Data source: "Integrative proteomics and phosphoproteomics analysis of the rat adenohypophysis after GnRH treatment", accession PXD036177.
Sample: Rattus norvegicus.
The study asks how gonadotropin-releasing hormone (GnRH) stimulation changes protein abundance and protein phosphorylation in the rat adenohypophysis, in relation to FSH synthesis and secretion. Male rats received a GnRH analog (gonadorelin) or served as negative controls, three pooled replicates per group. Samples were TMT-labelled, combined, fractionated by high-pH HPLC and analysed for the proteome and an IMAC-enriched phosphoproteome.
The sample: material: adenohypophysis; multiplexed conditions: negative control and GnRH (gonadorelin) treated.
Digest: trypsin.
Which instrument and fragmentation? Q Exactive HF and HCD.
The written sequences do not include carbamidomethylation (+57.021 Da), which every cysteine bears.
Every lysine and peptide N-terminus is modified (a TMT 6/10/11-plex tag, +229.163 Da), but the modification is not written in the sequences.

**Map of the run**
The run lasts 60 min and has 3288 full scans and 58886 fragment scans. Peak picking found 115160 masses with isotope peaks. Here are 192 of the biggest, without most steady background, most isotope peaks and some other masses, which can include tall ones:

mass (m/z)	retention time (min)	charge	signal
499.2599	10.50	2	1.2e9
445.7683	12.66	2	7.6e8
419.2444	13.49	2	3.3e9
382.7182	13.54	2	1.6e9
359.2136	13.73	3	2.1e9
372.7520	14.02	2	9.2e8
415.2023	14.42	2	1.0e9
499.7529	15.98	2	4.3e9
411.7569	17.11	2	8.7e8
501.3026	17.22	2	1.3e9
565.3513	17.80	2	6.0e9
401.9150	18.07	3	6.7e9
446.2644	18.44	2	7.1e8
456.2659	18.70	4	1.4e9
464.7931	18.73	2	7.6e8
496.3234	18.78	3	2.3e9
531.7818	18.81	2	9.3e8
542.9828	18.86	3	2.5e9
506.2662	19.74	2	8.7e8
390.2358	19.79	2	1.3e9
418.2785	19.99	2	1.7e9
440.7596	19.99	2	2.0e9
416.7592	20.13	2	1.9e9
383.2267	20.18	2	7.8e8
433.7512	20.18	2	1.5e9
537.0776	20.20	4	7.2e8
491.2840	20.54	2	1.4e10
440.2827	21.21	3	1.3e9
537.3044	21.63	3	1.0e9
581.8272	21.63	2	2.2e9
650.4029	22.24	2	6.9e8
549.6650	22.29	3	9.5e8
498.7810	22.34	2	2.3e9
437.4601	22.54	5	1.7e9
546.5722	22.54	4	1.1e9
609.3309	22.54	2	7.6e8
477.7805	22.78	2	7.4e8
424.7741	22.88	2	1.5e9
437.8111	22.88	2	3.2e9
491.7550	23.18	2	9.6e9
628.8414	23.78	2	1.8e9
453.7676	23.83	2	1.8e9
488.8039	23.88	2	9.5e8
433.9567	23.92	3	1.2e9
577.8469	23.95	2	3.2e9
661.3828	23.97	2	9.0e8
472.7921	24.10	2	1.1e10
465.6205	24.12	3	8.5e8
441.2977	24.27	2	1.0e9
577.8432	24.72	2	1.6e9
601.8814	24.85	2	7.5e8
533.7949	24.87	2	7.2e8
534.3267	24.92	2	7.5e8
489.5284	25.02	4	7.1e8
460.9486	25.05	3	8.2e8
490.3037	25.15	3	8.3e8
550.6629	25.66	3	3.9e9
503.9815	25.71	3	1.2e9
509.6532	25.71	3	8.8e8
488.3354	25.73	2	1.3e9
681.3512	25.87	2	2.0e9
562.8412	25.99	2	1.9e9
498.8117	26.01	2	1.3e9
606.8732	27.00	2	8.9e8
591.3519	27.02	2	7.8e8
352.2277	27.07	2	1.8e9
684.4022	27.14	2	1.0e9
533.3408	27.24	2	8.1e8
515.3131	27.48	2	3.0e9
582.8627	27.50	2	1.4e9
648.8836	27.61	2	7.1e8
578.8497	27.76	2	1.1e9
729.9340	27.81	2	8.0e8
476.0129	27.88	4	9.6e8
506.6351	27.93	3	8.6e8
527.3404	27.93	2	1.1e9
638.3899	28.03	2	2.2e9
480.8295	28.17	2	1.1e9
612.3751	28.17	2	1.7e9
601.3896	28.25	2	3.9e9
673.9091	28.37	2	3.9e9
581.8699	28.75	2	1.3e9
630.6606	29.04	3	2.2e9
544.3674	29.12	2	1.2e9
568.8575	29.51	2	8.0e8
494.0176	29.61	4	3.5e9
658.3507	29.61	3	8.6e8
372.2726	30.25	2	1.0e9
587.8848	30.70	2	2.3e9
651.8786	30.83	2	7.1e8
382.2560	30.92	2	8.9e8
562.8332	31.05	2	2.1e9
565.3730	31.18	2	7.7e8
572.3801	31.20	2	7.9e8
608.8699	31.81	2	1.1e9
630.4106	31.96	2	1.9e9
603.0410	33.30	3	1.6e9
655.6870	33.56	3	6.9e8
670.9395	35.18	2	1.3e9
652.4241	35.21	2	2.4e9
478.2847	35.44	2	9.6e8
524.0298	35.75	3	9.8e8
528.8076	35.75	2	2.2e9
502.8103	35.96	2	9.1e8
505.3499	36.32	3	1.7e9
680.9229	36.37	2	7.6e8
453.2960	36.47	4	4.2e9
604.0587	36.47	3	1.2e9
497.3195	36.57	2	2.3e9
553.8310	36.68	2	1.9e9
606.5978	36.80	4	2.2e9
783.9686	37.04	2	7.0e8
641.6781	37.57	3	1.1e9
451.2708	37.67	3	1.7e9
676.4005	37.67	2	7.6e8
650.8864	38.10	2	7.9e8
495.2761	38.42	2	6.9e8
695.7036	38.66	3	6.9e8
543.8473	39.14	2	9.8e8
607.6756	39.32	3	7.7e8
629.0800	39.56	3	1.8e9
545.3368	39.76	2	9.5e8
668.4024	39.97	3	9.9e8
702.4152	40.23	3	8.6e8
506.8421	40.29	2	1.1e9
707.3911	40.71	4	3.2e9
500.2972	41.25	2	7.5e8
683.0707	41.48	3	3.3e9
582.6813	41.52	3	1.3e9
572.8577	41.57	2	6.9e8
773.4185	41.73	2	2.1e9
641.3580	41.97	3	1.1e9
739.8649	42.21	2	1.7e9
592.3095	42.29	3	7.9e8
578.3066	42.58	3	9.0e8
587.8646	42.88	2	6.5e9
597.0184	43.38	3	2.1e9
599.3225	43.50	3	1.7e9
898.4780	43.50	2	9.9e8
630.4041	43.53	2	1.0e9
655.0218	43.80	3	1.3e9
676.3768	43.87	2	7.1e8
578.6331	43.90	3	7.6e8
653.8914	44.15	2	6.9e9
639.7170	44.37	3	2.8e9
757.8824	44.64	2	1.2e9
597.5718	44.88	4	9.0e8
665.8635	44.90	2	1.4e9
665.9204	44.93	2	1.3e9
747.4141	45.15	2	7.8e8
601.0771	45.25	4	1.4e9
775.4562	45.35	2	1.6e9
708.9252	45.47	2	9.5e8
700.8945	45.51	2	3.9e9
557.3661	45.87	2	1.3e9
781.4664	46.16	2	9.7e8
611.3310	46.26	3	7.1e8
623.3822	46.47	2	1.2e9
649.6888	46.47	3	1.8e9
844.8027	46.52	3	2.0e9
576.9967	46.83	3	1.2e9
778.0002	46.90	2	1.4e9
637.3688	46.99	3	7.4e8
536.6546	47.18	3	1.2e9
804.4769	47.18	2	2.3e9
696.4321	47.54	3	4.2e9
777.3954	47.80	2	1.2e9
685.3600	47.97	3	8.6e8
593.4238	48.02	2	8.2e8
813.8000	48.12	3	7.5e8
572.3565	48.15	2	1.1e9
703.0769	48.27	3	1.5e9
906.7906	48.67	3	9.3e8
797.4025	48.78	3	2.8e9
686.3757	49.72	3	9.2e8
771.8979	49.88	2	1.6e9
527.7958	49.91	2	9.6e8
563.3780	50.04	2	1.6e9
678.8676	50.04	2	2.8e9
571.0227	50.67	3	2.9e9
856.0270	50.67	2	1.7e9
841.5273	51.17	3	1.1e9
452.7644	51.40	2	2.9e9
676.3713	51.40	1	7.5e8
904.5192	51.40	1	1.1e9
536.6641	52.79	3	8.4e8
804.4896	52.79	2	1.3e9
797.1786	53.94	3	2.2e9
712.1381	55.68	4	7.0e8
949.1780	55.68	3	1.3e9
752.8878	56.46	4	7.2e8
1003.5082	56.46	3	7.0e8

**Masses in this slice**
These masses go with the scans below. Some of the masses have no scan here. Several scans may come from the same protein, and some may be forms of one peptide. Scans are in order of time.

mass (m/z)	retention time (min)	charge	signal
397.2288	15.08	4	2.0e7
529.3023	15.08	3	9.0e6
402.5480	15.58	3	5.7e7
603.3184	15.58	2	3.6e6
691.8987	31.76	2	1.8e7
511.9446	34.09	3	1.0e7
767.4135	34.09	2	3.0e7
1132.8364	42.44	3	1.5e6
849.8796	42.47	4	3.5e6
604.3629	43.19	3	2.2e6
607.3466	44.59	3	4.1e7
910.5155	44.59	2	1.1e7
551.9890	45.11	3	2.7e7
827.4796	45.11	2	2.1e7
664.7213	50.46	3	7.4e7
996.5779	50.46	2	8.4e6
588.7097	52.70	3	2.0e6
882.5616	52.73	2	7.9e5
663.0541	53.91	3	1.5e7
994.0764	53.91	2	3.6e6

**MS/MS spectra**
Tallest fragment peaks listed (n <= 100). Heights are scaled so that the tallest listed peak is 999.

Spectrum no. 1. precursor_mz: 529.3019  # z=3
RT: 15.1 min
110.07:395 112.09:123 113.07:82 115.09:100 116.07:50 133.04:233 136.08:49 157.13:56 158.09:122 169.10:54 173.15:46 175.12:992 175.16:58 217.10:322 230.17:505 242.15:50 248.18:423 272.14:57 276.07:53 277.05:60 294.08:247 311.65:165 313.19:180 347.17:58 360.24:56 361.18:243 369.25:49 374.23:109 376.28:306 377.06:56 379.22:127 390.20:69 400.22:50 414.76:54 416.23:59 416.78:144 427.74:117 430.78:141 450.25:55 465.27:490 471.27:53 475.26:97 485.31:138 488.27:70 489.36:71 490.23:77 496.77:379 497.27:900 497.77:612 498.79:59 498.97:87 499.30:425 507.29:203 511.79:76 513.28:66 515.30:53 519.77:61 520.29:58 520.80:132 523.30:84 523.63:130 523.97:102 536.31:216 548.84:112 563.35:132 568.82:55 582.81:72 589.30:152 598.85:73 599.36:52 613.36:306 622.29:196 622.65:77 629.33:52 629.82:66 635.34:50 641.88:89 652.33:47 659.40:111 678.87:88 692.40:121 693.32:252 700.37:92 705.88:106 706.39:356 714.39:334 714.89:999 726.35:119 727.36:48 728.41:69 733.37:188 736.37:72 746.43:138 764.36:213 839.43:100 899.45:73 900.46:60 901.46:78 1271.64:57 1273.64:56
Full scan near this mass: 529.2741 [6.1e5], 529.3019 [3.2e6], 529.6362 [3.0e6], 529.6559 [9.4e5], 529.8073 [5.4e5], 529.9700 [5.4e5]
Annotated peaks: y1 at 175.12, y3 at 361.18, y4 at 490.23, y5 at 589.30, y6 at 726.35, y7 at 839.43, y8 2+ at 598.85, b1 at 390.20, b2 2+ at 374.23, b3 2+ at 430.78, b4 2+ at 499.30, b5 2+ at 548.84, b6 2+ at 613.36, b7 2+ at 641.88, b8 2+ at 706.39, y1-NH3 at 158.09, parent-H2O 3+ at 523.30, parent-NH3 3+ at 523.63, immonium H at 110.07, immonium R-NH3 at 112.09, immonium C(cam) at 133.04, cleaved tag at 230.17
Candidates, best first:
1. CKLHVEGER: 0.99
Protein: Laminin subunit beta-1 (Lamb1, A0A8I5ZQ25)

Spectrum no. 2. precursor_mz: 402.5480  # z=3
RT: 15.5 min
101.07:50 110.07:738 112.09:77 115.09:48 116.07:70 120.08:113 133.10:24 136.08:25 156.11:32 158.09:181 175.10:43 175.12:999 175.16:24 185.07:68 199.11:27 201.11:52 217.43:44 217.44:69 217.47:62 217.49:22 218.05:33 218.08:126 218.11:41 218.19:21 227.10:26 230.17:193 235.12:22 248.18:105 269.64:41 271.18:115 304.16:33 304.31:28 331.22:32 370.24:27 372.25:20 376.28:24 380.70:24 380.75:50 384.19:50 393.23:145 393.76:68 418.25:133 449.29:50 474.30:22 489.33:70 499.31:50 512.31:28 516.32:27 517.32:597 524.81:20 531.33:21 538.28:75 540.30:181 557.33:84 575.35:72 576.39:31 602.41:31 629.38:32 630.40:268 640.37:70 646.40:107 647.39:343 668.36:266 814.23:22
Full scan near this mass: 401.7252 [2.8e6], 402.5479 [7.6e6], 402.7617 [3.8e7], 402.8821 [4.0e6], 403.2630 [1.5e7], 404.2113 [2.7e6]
Annotated peaks: y1 at 175.12, y2 at 304.16, y3 2+ at 201.11, y4 at 538.28, y4 2+ at 269.64, b1 at 393.23, b2 at 540.30, b3 at 668.36, y1-NH3 at 158.09, y3-NH3 at 384.19, a2 at 512.31, a3 at 640.37, internal PE-CO at 199.11, internal PE at 227.10, internal HP at 235.12, immonium Q at 101.07, immonium H at 110.07, immonium R-NH3 at 112.09, immonium F at 120.08, immonium Y at 136.08, cleaved tag at 230.17
Candidates, best first:
1. YFQHPER: 0.99
Protein: Laminin subunit beta-1 (Lamb1, A0A8I5ZQ25)

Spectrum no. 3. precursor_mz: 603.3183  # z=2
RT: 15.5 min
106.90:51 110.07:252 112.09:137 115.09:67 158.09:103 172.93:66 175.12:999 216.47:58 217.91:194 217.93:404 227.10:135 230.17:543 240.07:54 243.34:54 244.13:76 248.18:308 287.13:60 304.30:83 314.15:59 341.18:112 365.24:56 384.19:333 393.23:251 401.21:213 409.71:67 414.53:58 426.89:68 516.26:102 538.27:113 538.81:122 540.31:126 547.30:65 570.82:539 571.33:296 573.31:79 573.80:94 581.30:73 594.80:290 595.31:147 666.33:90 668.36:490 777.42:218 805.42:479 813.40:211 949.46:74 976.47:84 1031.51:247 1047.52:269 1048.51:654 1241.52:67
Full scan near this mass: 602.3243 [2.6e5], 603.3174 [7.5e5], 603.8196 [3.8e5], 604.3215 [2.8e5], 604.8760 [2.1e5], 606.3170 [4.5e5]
The same neutral mass as scan 2, at another charge and at about the same time. Shared peaks include scan 2's b1, b2, b3, y1 and y4.
Annotated peaks: y1 at 175.12, y3 at 401.21, y4 at 538.27, y5 at 666.33, y6 at 813.40, b1 at 393.23, b2 at 540.31, b3 at 668.36, b4 at 805.42, b6 at 1031.51, b6 2+ at 516.26, y1-NH3 at 158.09, y2-NH3 at 287.13, y3-NH3 at 384.19, a1 at 365.24, a4 at 777.42, parent-NH3 2+ at 594.80, internal PE at 227.10, immonium H at 110.07, immonium R-NH3 at 112.09, cleaved tag at 230.17
Candidates, best first:
1. YFQHPER: 0.95
Protein: Laminin subunit beta-1 (Lamb1, A0A8I5ZQ25)

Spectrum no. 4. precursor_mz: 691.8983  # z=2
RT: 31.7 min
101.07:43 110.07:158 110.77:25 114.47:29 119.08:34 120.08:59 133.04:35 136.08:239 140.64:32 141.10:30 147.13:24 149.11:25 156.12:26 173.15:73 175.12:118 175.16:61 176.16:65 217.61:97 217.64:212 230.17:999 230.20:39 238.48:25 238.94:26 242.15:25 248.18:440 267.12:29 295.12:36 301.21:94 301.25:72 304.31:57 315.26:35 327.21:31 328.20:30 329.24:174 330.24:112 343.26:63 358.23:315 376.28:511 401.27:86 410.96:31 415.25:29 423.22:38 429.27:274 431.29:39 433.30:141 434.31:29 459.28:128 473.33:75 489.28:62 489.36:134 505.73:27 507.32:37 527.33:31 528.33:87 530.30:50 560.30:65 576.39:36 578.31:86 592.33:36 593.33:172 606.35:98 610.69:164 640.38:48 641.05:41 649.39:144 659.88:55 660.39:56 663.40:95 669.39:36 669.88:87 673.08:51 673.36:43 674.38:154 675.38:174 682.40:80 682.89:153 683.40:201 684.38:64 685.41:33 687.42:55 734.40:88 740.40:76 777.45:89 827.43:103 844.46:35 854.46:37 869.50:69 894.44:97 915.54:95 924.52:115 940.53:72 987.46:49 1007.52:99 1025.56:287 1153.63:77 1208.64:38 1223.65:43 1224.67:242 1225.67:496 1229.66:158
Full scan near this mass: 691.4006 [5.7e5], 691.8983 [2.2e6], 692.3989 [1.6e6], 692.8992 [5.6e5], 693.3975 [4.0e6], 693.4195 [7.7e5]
Annotated peaks: y1 at 376.28, y2 at 489.36, y3 at 649.39, y4 at 777.45, y5 at 924.52, y6 at 1025.56, b1 at 358.23, b2 at 459.28, b3 at 606.35, b4 at 734.40, b5 at 894.44, b6 at 1007.52, a1 at 330.24, a2 at 431.29, parent-H2O 2+ at 682.89, immonium Q at 101.07, immonium F at 120.08, immonium C(cam) at 133.04, cleaved tag at 230.17, parent-H2O 2+ isotope at 683.40
Candidates, best first:
1. QTFQCLK: 0.99
Protein: Leucine--tRNA ligase, cytoplasmic (Lars1, Q5PPJ6)

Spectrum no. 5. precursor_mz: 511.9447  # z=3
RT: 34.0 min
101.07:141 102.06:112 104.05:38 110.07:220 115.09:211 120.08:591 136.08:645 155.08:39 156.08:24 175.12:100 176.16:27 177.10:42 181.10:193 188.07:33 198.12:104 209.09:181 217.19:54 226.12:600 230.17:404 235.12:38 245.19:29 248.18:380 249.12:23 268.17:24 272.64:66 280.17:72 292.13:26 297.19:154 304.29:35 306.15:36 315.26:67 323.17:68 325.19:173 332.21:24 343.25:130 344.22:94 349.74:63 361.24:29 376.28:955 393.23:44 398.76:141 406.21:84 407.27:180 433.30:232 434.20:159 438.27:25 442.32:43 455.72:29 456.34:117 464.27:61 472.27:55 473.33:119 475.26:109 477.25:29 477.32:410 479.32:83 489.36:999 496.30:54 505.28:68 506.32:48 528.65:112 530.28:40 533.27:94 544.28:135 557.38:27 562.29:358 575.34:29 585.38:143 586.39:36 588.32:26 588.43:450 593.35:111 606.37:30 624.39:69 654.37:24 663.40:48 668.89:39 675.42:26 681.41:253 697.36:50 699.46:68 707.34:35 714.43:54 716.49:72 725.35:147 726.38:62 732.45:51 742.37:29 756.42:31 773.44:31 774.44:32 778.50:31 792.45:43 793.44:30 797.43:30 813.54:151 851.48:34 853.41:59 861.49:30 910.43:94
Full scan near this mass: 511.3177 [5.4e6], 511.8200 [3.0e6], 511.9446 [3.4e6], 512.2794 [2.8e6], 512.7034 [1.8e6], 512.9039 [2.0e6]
Annotated peaks: y1 at 376.28, y2 at 477.32, y3 at 624.39, y4 at 681.41, y7 2+ at 530.28, b1 at 344.22, b2 at 475.26, b3 at 562.29, b4 at 725.35, b5 at 853.41, b6 at 910.43, y3-H2O at 606.37, y4-H2O at 663.40, y4-H2O 2+ at 332.21, y5-NH3 at 792.45, b3-H2O at 544.28, b4-H2O at 707.34, a4 at 697.36, internal GFT at 306.15, internal QGFT at 434.20, immonium Q at 101.07, immonium M at 104.05, immonium F at 120.08, immonium Y at 136.08, cleaved tag at 230.17
Candidates, best first:
1. NMSYQGFTK: 0.99
Protein: Leucine--tRNA ligase, cytoplasmic (Lars1, Q5PPJ6)

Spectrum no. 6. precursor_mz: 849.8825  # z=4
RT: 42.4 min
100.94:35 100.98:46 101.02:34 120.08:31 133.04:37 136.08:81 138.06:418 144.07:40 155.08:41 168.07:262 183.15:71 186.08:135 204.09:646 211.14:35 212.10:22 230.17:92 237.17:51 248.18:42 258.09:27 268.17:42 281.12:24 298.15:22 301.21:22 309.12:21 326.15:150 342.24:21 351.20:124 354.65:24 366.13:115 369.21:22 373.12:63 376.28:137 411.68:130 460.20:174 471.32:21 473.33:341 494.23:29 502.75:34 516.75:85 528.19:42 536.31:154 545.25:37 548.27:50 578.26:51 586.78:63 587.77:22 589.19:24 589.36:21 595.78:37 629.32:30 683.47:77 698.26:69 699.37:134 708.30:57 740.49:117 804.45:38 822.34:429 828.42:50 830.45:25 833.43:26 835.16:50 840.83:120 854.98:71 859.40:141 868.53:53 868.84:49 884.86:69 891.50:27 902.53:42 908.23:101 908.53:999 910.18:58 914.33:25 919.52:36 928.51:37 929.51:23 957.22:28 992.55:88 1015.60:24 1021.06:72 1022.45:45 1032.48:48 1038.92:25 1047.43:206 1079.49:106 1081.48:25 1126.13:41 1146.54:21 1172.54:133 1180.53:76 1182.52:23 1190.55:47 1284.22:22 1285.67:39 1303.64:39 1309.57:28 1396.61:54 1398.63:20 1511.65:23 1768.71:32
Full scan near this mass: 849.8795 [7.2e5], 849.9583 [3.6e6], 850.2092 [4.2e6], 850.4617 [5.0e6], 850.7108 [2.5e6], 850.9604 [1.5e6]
Annotated peaks: y1 at 376.28, y2 at 536.31, y3 at 699.37, y4 at 859.40, y6 at 1079.49, y7 at 1180.53, y8 at 1309.57, y9 at 1396.61, y12 at 1768.71, y12 2+ at 884.86, y16 2+ at 1047.43, b3 at 548.27, b4 at 708.30, b5 at 822.34, b7 at 1032.48, b9 at 1190.55, b10 at 1303.64, y16-NH3 2+ at 1038.92, b9-H2O at 1172.54, internal PGG at 212.10, internal PLG at 268.17, internal PGGN at 326.15, internal PLGT at 369.21, internal PCD at 373.12, internal PCDSE at 589.19, immonium C(cam) at 133.04, immonium Y at 136.08, cleaved tag at 230.17
Candidates, best first:
1. SCACNPLGTIPGGNPCDSETGYCYCK: 0.99
Protein: Laminin subunit beta-1 (Lamb1, A0A8I5ZQ25)

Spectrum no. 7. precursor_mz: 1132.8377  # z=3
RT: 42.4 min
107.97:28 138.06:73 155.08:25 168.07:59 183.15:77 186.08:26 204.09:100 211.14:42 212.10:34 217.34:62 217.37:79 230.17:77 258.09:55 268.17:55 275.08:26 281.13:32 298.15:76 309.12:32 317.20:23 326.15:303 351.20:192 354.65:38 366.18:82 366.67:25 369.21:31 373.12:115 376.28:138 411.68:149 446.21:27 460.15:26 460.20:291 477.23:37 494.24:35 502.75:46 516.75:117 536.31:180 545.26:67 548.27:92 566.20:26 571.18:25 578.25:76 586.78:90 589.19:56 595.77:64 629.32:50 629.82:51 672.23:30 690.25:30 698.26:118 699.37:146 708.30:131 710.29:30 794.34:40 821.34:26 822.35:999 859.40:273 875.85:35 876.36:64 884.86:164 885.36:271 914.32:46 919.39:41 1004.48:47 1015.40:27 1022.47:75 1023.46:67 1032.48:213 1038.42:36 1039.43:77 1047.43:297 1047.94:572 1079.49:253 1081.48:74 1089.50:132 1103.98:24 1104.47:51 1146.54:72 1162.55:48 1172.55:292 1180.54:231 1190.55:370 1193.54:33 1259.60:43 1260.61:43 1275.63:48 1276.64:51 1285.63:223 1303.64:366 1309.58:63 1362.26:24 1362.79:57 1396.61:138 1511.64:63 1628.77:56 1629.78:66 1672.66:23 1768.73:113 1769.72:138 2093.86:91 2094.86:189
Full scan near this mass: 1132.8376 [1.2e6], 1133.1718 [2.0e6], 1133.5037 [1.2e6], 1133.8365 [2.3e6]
The same neutral mass as scan 6, in a different charge state and at about the same time. The peaks in common include scan 6's y4, y6, y7, y8, y9, y12, y12 2+ and y16 2+.
Annotated peaks: y1 at 376.28, y2 at 536.31, y3 at 699.37, y4 at 859.40, y5 at 1022.47, y6 at 1079.49, y7 at 1180.54, y8 at 1309.58, y9 at 1396.61, y10 at 1511.64, y12 at 1768.73, y12 2+ at 884.86, y16 at 2093.86, y16 2+ at 1047.43, y17 2+ at 1103.98, b1 at 317.20, b2 at 477.23, b3 at 548.27, b4 at 708.30, b5 at 822.35, b6 at 919.39, b7 at 1032.48, b8 at 1089.50, b9 at 1190.55, b10 at 1303.64, b14 at 1628.77, y12-H2O 2+ at 875.85, y12-NH3 2+ at 876.36, b9-H2O at 1172.55, b10-H2O at 1285.63, a7 at 1004.48, internal PG at 155.08, internal PL-CO at 183.15, internal PL at 211.14, internal NP at 212.10, internal PC at 258.09, internal PLG at 268.17, internal CN at 275.08, internal PGGN at 326.15, internal PLGT at 369.21, internal PCD at 373.12, internal PCDS at 460.15, internal PCDSE at 589.19, internal PCDSET at 690.25, cleaved tag at 230.17, y12 2+ isotope at 885.36, y16 2+ isotope at 1047.94, y17 2+ isotope at 1104.47, b14 isotope at 1629.78, y16 isotope at 2094.86
Candidates, best first:
1. SCACNPLGTIPGGNPCDSETGYCYCK: 0.99
Protein: Laminin subunit beta-1 (Lamb1, A0A8I5ZQ25)

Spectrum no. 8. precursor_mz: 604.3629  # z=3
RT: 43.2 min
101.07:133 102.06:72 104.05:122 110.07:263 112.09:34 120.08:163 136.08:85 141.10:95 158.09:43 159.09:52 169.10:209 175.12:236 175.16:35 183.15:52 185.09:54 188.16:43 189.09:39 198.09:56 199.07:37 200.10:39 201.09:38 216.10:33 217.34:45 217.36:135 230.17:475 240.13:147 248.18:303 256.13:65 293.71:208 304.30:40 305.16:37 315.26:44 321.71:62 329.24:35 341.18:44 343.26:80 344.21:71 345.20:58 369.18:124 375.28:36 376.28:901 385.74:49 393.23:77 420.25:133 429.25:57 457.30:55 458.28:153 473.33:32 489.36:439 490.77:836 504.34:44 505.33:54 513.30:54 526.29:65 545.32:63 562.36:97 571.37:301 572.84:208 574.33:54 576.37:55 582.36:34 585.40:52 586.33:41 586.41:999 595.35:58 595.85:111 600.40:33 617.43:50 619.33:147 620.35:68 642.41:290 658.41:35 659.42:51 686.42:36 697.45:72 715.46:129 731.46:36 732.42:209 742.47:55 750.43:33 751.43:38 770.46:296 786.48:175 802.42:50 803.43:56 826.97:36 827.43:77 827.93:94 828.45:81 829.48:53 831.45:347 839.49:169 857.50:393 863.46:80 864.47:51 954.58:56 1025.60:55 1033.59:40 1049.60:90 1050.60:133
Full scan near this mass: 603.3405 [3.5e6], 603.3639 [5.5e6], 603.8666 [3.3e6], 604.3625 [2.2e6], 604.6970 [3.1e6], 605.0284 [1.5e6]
Annotated peaks: y1 at 376.28, y2 at 489.36, y3 at 586.41, y3 2+ at 293.71, y4 at 715.46, y7 at 954.58, b1 at 345.20, b2 at 458.28, b3 at 571.37, b4 at 642.41, b5 at 770.46, b6 at 857.50, b8 at 1025.60, y4-H2O at 697.45, b6-H2O at 839.49, a5 at 742.47, internal PAA at 240.13, internal SPA at 256.13, internal PAAE at 369.18, immonium Q at 101.07, immonium E at 102.06, cleaved tag at 230.17
Candidates, best first:
1. DILAQSPAAEPLK: 0.99
Protein: Laminin subunit beta-1 (Lamb1, A0A8I5ZQ25)

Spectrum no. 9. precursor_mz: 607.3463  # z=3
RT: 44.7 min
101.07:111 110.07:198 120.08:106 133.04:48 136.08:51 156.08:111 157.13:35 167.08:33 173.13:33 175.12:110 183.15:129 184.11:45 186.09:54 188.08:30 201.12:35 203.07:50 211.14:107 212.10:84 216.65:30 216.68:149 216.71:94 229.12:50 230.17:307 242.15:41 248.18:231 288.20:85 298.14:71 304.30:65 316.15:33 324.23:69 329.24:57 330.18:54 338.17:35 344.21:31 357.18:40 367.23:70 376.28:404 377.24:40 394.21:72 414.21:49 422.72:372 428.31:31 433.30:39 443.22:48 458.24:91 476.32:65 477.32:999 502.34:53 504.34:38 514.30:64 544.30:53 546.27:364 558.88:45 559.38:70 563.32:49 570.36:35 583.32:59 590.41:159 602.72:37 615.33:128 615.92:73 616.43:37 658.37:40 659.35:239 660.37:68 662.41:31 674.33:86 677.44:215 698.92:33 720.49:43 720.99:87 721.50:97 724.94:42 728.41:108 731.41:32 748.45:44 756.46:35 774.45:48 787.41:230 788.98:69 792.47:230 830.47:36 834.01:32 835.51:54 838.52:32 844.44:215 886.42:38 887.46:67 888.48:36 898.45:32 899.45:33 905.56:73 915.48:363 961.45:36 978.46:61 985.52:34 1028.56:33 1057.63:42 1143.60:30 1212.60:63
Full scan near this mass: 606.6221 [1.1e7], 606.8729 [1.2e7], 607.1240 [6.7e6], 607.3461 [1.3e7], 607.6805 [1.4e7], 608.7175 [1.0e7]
Annotated peaks: y1 at 376.28, y2 at 477.32, y3 at 590.41, y4 at 677.44, y5 at 792.47, y6 at 905.56, b1 at 344.21, b3 at 546.27, b4 at 659.35, b5 at 787.41, b6 at 844.44, b7 at 915.48, b8 at 1028.56, b9 at 1143.60, y5-H2O at 774.45, b7-NH3 at 898.45, b10-H2O at 1212.60, internal GAL at 242.15, internal SDI-H2O at 298.14, internal SDI at 316.15, internal DIQ at 357.18, immonium Q at 101.07, cleaved tag at 230.17
Candidates, best first:
1. NSDIQGALDSITK: 0.99
Protein: Laminin subunit beta-1 (Lamb1, A0A8I5ZQ25)

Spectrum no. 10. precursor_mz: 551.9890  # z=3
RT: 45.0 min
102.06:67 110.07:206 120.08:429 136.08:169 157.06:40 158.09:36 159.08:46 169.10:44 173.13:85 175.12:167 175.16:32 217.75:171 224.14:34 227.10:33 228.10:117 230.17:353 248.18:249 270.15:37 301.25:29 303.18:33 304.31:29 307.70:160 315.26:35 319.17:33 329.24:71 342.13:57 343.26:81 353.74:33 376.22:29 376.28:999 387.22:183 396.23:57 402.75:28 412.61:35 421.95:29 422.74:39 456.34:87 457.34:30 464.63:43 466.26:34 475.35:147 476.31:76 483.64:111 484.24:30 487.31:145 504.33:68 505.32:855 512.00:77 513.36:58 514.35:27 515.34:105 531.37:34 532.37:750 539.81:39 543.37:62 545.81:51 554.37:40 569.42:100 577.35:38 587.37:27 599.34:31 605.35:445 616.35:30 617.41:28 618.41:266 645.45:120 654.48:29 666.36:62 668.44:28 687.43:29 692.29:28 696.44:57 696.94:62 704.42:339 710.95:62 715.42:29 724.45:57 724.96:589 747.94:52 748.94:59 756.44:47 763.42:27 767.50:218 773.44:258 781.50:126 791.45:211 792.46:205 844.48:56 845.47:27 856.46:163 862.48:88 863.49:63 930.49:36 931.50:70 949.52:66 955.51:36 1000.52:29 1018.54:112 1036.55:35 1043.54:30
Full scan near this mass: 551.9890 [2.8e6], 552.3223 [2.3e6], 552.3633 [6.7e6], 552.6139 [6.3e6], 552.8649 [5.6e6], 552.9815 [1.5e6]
Annotated peaks: y1 at 376.28, y2 at 505.32, y3 at 618.41, y5 at 792.46, y6 at 863.49, b1 at 329.24, b2 at 476.31, b3 at 605.35, b4 at 704.42, b5 at 791.45, b6 at 862.48, b7 at 949.52, b8 at 1036.55, y2-H2O at 487.31, y4-H2O at 687.43, b5-H2O at 773.44, b6-H2O at 844.48, b7-H2O at 931.50, b8-H2O at 1018.54, a1 at 301.25, a3 at 577.35, internal SA at 159.08, immonium E at 102.06, immonium F at 120.08, cleaved tag at 230.17
Candidates, best first:
1. VFEVSASSLEK: 0.99
Protein: Leucine--tRNA ligase, cytoplasmic (Lars1, Q5PPJ6)

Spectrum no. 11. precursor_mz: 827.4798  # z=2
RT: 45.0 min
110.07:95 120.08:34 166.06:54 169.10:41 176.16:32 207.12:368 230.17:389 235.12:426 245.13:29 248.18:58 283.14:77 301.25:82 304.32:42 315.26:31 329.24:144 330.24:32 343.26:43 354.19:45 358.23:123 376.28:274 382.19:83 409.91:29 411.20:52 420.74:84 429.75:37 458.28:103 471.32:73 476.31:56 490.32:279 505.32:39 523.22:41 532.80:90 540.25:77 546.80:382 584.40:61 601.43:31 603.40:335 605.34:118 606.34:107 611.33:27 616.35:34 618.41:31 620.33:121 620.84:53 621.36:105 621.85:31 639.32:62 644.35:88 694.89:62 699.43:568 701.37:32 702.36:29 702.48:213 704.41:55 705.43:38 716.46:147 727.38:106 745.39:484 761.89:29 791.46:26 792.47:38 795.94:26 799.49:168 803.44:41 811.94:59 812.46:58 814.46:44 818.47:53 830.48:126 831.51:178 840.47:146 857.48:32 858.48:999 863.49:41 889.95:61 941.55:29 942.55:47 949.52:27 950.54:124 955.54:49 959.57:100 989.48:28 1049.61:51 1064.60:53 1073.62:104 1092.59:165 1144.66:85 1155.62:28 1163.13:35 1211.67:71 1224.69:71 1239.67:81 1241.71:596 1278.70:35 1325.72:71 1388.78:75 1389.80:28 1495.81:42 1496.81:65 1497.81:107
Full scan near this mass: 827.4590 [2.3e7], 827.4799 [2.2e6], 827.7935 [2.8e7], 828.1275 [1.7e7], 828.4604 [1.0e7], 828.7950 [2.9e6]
Same neutral mass as scan 10, in a different charge state and at about the same time. Shared peaks include that scan's b4, b5, b7, y1, y2, y3, y5 and y6.
Annotated peaks: y1 at 376.28, y2 at 505.32, y3 at 618.41, y4 at 705.43, y5 at 792.47, y6 at 863.49, y7 at 950.54, y8 at 1049.61, y10 at 1325.72, b1 at 329.24, b2 at 476.31, b3 at 605.34, b4 at 704.41, b5 at 791.46, b7 at 949.52, b10 at 1278.70, a1 at 301.25, parent-H2O 2+ at 818.47, immonium F at 120.08, cleaved tag at 230.17
Candidates, best first:
1. VFEVSASSLEK: 0.90
Protein: Leucine--tRNA ligase, cytoplasmic (Lars1, Q5PPJ6)
Further peaks fit a co-eluting peptide: LDGETIPHFPANQEVLNK [z=3] - b2 at 458.28, y2 at 490.32, y3 at 603.40, b4 at 644.35, y4 at 702.48, b5 at 745.39, b6 at 858.48, b7 at 955.54, y7 at 1073.62, b8 at 1092.59, y8 at 1144.66, y9 at 1241.71, y10 at 1388.78

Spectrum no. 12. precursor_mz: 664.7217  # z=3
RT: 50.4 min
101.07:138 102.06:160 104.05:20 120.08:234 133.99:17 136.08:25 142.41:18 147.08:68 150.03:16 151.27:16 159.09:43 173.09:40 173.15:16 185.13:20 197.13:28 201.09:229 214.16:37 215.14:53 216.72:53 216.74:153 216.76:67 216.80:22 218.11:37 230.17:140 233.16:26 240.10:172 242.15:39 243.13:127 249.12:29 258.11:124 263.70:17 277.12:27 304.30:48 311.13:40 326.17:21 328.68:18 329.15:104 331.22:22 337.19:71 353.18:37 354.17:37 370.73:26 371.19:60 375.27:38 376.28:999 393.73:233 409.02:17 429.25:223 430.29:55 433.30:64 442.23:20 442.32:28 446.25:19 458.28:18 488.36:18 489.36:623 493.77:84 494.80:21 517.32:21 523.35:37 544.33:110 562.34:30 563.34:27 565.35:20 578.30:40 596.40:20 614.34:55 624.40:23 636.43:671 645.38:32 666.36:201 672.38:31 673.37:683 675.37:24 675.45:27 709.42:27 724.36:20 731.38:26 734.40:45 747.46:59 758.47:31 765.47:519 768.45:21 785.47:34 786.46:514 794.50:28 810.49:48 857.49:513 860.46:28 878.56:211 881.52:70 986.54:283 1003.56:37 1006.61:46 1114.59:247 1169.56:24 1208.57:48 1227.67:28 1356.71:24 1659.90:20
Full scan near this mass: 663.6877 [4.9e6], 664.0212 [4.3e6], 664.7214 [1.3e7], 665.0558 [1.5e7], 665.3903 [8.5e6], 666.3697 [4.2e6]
Annotated peaks: y1 at 376.28, y2 at 489.36, y3 at 636.43, y4 at 765.47, y5 at 878.56, y6 at 1006.61, b1 at 331.22, b2 at 430.29, b3 at 544.33, b4 at 673.37, b5 at 786.46, b6 at 857.49, b7 at 986.54, b8 at 1114.59, b9 at 1227.67, b10 at 1356.71, y4-H2O at 747.46, b5-H2O at 768.45, a4 at 645.38, internal AE-CO at 173.09, internal LA at 185.13, internal AE at 201.09, internal QL-CO at 214.16, internal EL-CO at 215.14, internal EQ-H2O at 240.10, internal QL at 242.15, internal EL at 243.13, internal EF-CO at 249.12, internal EQ at 258.11, internal EF at 277.12, internal AEQ-H2O at 311.13, internal AEQ at 329.15, internal EQL-H2O at 353.18, internal EQL at 371.19, internal LAEQ at 442.23, immonium Q at 101.07, immonium E at 102.06, immonium F at 120.08, cleaved tag at 230.17
Candidates, best first:
1. TVNELAEQLEFIK: 0.99
Protein: Laminin subunit beta-1 (Lamb1, A0A8I5ZQ25)

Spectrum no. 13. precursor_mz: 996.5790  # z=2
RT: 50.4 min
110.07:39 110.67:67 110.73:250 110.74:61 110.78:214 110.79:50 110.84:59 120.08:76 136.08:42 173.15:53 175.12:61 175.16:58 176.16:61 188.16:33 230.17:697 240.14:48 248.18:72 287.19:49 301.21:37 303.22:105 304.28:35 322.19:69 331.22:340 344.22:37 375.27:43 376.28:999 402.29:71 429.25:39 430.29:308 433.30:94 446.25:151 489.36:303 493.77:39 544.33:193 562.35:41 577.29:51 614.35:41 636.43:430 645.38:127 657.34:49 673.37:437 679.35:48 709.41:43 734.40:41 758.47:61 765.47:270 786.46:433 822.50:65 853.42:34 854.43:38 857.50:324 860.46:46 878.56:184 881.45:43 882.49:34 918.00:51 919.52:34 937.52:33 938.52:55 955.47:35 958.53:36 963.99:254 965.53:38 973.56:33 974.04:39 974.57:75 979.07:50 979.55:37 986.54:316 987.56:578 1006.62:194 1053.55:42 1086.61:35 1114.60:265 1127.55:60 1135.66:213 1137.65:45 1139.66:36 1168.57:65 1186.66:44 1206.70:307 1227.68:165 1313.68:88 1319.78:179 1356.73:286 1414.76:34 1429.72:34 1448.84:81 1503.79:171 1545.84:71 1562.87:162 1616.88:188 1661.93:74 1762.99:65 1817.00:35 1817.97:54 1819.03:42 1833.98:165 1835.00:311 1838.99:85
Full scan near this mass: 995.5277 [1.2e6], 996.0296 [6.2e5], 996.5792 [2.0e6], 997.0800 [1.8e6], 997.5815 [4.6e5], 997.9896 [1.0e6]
The same neutral mass as scan 12, at another charge and at about the same time. The peaks in common include that scan's b9, b10, y1, y2, y3, y4, y5 and y6.
Annotated peaks: y1 at 376.28, y2 at 489.36, y3 at 636.43, y4 at 765.47, y5 at 878.56, y6 at 1006.62, y7 at 1135.66, y8 at 1206.70, y9 at 1319.78, y10 at 1448.84, y11 at 1562.87, y12 at 1661.93, b1 at 331.22, b2 at 430.29, b3 at 544.33, b4 at 673.37, b5 at 786.46, b6 at 857.50, b7 at 986.54, b8 at 1114.60, b9 at 1227.68, b10 at 1356.73, b11 at 1503.79, b12 at 1616.88, y11-NH3 at 1545.84, a1 at 303.22, a2 at 402.29, a4 at 645.38, a5 at 758.47, a8 at 1086.61, immonium F at 120.08, cleaved tag at 230.17
Candidates, best first:
1. TVNELAEQLEFIK: 0.99
Protein: Laminin subunit beta-1 (Lamb1, A0A8I5ZQ25)
Further peaks fit a co-eluting peptide: TDMFQTVDLFEGK [z=2] - b2 at 446.25, b3 at 577.29, y4 at 709.41, y5 at 822.50, y6 at 937.52

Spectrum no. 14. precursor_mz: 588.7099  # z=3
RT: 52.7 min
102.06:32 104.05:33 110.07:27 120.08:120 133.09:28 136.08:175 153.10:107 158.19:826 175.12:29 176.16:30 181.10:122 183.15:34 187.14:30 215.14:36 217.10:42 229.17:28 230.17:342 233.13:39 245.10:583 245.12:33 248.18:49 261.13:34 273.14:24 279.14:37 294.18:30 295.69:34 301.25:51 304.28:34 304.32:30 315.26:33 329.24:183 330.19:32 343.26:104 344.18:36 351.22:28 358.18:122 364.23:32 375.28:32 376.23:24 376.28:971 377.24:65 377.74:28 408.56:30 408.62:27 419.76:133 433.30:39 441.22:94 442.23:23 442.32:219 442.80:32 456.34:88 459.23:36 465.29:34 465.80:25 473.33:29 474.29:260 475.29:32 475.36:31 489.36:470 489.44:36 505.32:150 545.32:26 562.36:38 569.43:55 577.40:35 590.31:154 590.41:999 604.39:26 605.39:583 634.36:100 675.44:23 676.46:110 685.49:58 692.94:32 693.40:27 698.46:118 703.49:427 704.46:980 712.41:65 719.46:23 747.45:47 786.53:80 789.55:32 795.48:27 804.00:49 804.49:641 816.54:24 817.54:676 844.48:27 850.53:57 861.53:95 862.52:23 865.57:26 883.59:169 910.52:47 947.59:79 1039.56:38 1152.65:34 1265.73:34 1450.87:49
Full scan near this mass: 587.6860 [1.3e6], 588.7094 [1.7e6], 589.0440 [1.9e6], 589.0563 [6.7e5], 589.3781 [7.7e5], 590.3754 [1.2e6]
Annotated peaks: y1 at 376.28, y2 at 489.36, y3 at 590.41, y4 at 703.49, y5 at 850.53, y6 at 947.59, y6 2+ at 474.29, b1 at 329.24, b2 at 442.32, b3 at 605.39, b4 at 704.46, b5 at 817.54, y5-CH4SO at 786.53, y6-CH4SO at 883.59, y6-H2O 2+ at 465.29, a1 at 301.25, a3 at 577.40, a4 at 676.46, internal LT-CO at 187.14, internal LT at 215.14, internal PM[Oxidation]-CO at 217.10, internal M[Oxidation]L-CO at 233.13, internal PM[Oxidation] at 245.10, internal M[Oxidation]L at 261.13, internal LPM[Oxidation] at 358.18, internal IYV at 376.23, internal PM[Oxidation]LT at 459.23, immonium M at 104.05, immonium Y at 136.08, cleaved tag at 230.17
Candidates, best first:
1. VIYVLPM[Oxidation]LTIK: 0.99
Protein: Leucine--tRNA ligase, cytoplasmic (Lars1, Q5PPJ6)

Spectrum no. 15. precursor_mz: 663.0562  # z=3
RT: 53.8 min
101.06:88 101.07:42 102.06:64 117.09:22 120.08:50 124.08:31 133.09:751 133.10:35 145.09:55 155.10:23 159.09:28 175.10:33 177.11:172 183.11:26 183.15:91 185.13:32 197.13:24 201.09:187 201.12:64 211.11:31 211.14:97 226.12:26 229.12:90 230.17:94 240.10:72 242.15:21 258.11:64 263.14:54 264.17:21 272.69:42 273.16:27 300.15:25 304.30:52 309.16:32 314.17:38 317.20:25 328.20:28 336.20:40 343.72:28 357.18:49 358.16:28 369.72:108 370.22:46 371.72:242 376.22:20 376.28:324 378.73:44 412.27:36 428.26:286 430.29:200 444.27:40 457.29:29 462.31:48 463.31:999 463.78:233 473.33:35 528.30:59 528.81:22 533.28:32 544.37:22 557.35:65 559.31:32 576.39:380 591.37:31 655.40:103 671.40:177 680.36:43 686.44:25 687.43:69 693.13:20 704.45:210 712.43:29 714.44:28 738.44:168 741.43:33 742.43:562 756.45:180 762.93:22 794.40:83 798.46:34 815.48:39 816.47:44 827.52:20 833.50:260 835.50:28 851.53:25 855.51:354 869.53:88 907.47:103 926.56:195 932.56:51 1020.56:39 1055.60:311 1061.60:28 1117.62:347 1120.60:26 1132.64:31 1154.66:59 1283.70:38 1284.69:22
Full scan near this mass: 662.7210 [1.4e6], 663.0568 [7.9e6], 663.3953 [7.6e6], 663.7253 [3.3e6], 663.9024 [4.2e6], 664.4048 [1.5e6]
Annotated peaks: y1 at 376.28, y2 at 463.31, y3 at 576.39, y4 at 704.45, y5 at 833.50, y6 at 932.56, y7 at 1061.60, y8 at 1132.64, b2 at 444.27, b3 at 557.35, b4 at 671.40, b5 at 742.43, b6 at 855.51, b7 at 926.56, b8 at 1055.60, b9 at 1154.66, b10 at 1283.70, y4-H2O at 686.44, y4-NH3 at 687.43, y4-H2O 2+ at 343.72, y5-H2O at 815.48, y5-NH3 at 816.47, a1 at 317.20, a5 at 714.44, a6 at 827.52, internal LS-H2O at 183.11, internal AL at 185.13, internal AE at 201.09, internal LS at 201.12, internal EV-H2O at 211.11, internal EV at 229.12, internal EQ-H2O at 240.10, internal QL at 242.15, internal EQ at 258.11, internal AEV at 300.15, internal LAE at 314.17, internal VEQ at 357.18, internal EVE at 358.16, immonium Q at 101.07, immonium E at 102.06, cleaved tag at 230.17
Candidates, best first:
1. DVLNALAEVEQLSK: 0.99
Protein: Laminin subunit beta-1 (Lamb1, A0A8I5ZQ25)

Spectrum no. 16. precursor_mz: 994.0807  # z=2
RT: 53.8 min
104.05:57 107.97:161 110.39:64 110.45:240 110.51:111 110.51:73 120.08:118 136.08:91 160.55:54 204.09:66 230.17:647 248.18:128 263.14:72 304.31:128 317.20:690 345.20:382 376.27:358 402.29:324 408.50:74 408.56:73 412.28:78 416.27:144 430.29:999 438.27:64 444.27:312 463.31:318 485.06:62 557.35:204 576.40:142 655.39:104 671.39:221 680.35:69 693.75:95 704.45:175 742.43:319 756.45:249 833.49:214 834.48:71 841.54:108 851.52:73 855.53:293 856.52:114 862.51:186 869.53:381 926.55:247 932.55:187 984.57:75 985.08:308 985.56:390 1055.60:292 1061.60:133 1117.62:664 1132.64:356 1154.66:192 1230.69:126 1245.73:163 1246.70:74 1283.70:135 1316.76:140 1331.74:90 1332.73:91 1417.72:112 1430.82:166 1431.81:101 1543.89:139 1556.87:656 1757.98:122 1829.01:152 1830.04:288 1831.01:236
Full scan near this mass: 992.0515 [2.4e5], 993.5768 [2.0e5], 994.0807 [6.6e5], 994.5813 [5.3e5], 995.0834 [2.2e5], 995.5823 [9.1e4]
Same neutral mass as scan 15, at another charge and at about the same time. Recurring here: scan 15's y1, y2, y3, y4, y5, y6, y7 and y8.
Annotated peaks: y1 at 376.27, y2 at 463.31, y3 at 576.40, y4 at 704.45, y5 at 833.49, y6 at 932.55, y7 at 1061.60, y8 at 1132.64, y9 at 1245.73, y10 at 1316.76, y11 at 1430.82, y12 at 1543.89, b1 at 345.20, b2 at 444.27, b3 at 557.35, b4 at 671.39, b5 at 742.43, b6 at 855.53, b7 at 926.55, b8 at 1055.60, b9 at 1154.66, b10 at 1283.70, a1 at 317.20, a2 at 416.27, parent-H2O 2+ at 985.08, parent-NH3 2+ at 985.56, cleaved tag at 230.17
Candidates, best first:
1. DVLNALAEVEQLSK: 0.99
Protein: Laminin subunit beta-1 (Lamb1, A0A8I5ZQ25)

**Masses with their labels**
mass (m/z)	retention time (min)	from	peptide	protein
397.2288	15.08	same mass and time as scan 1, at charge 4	CKLHVEGER	Lamb1
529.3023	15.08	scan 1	CKLHVEGER	Lamb1
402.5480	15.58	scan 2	YFQHPER	Lamb1
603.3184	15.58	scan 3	YFQHPER	Lamb1
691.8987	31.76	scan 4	QTFQCLK	Lars1
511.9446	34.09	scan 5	NMSYQGFTK	Lars1
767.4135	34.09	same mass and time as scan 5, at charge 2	NMSYQGFTK	Lars1
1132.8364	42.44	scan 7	SCACNPLGTIPGGNPCDSETGYCYCK	Lamb1
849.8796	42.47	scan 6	SCACNPLGTIPGGNPCDSETGYCYCK	Lamb1
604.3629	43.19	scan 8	DILAQSPAAEPLK	Lamb1
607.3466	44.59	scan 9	NSDIQGALDSITK	Lamb1
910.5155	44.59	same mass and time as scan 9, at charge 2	NSDIQGALDSITK	Lamb1
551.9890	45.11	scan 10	VFEVSASSLEK	Lars1
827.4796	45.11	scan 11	VFEVSASSLEK	Lars1
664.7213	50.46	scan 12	TVNELAEQLEFIK	Lamb1
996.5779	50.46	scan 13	TVNELAEQLEFIK	Lamb1
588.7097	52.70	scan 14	VIYVLPM[Oxidation]LTIK	Lars1
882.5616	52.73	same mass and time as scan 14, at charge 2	VIYVLPM[Oxidation]LTIK	Lars1
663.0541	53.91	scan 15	DVLNALAEVEQLSK	Lamb1
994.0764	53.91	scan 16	DVLNALAEVEQLSK	Lamb1

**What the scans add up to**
- Scans 1, 2, 3, 6, 7, 8, 9, 12, 13, 15 and 16: 7 peptides of Laminin subunit beta-1 (Lamb1, A0A8I5ZQ25). These scans cover residues 429-435, 476-484, 505-530, 1280-1292, 1346-1371 and 1498-1511 of its 1834 residues.
- Scans 4, 5, 10, 11 and 14: 4 peptides of Leucine--tRNA ligase, cytoplasmic (Lars1, Q5PPJ6). These scans cover residues 29-39, 335-343, 373-383 and 544-550 of its 1178 residues.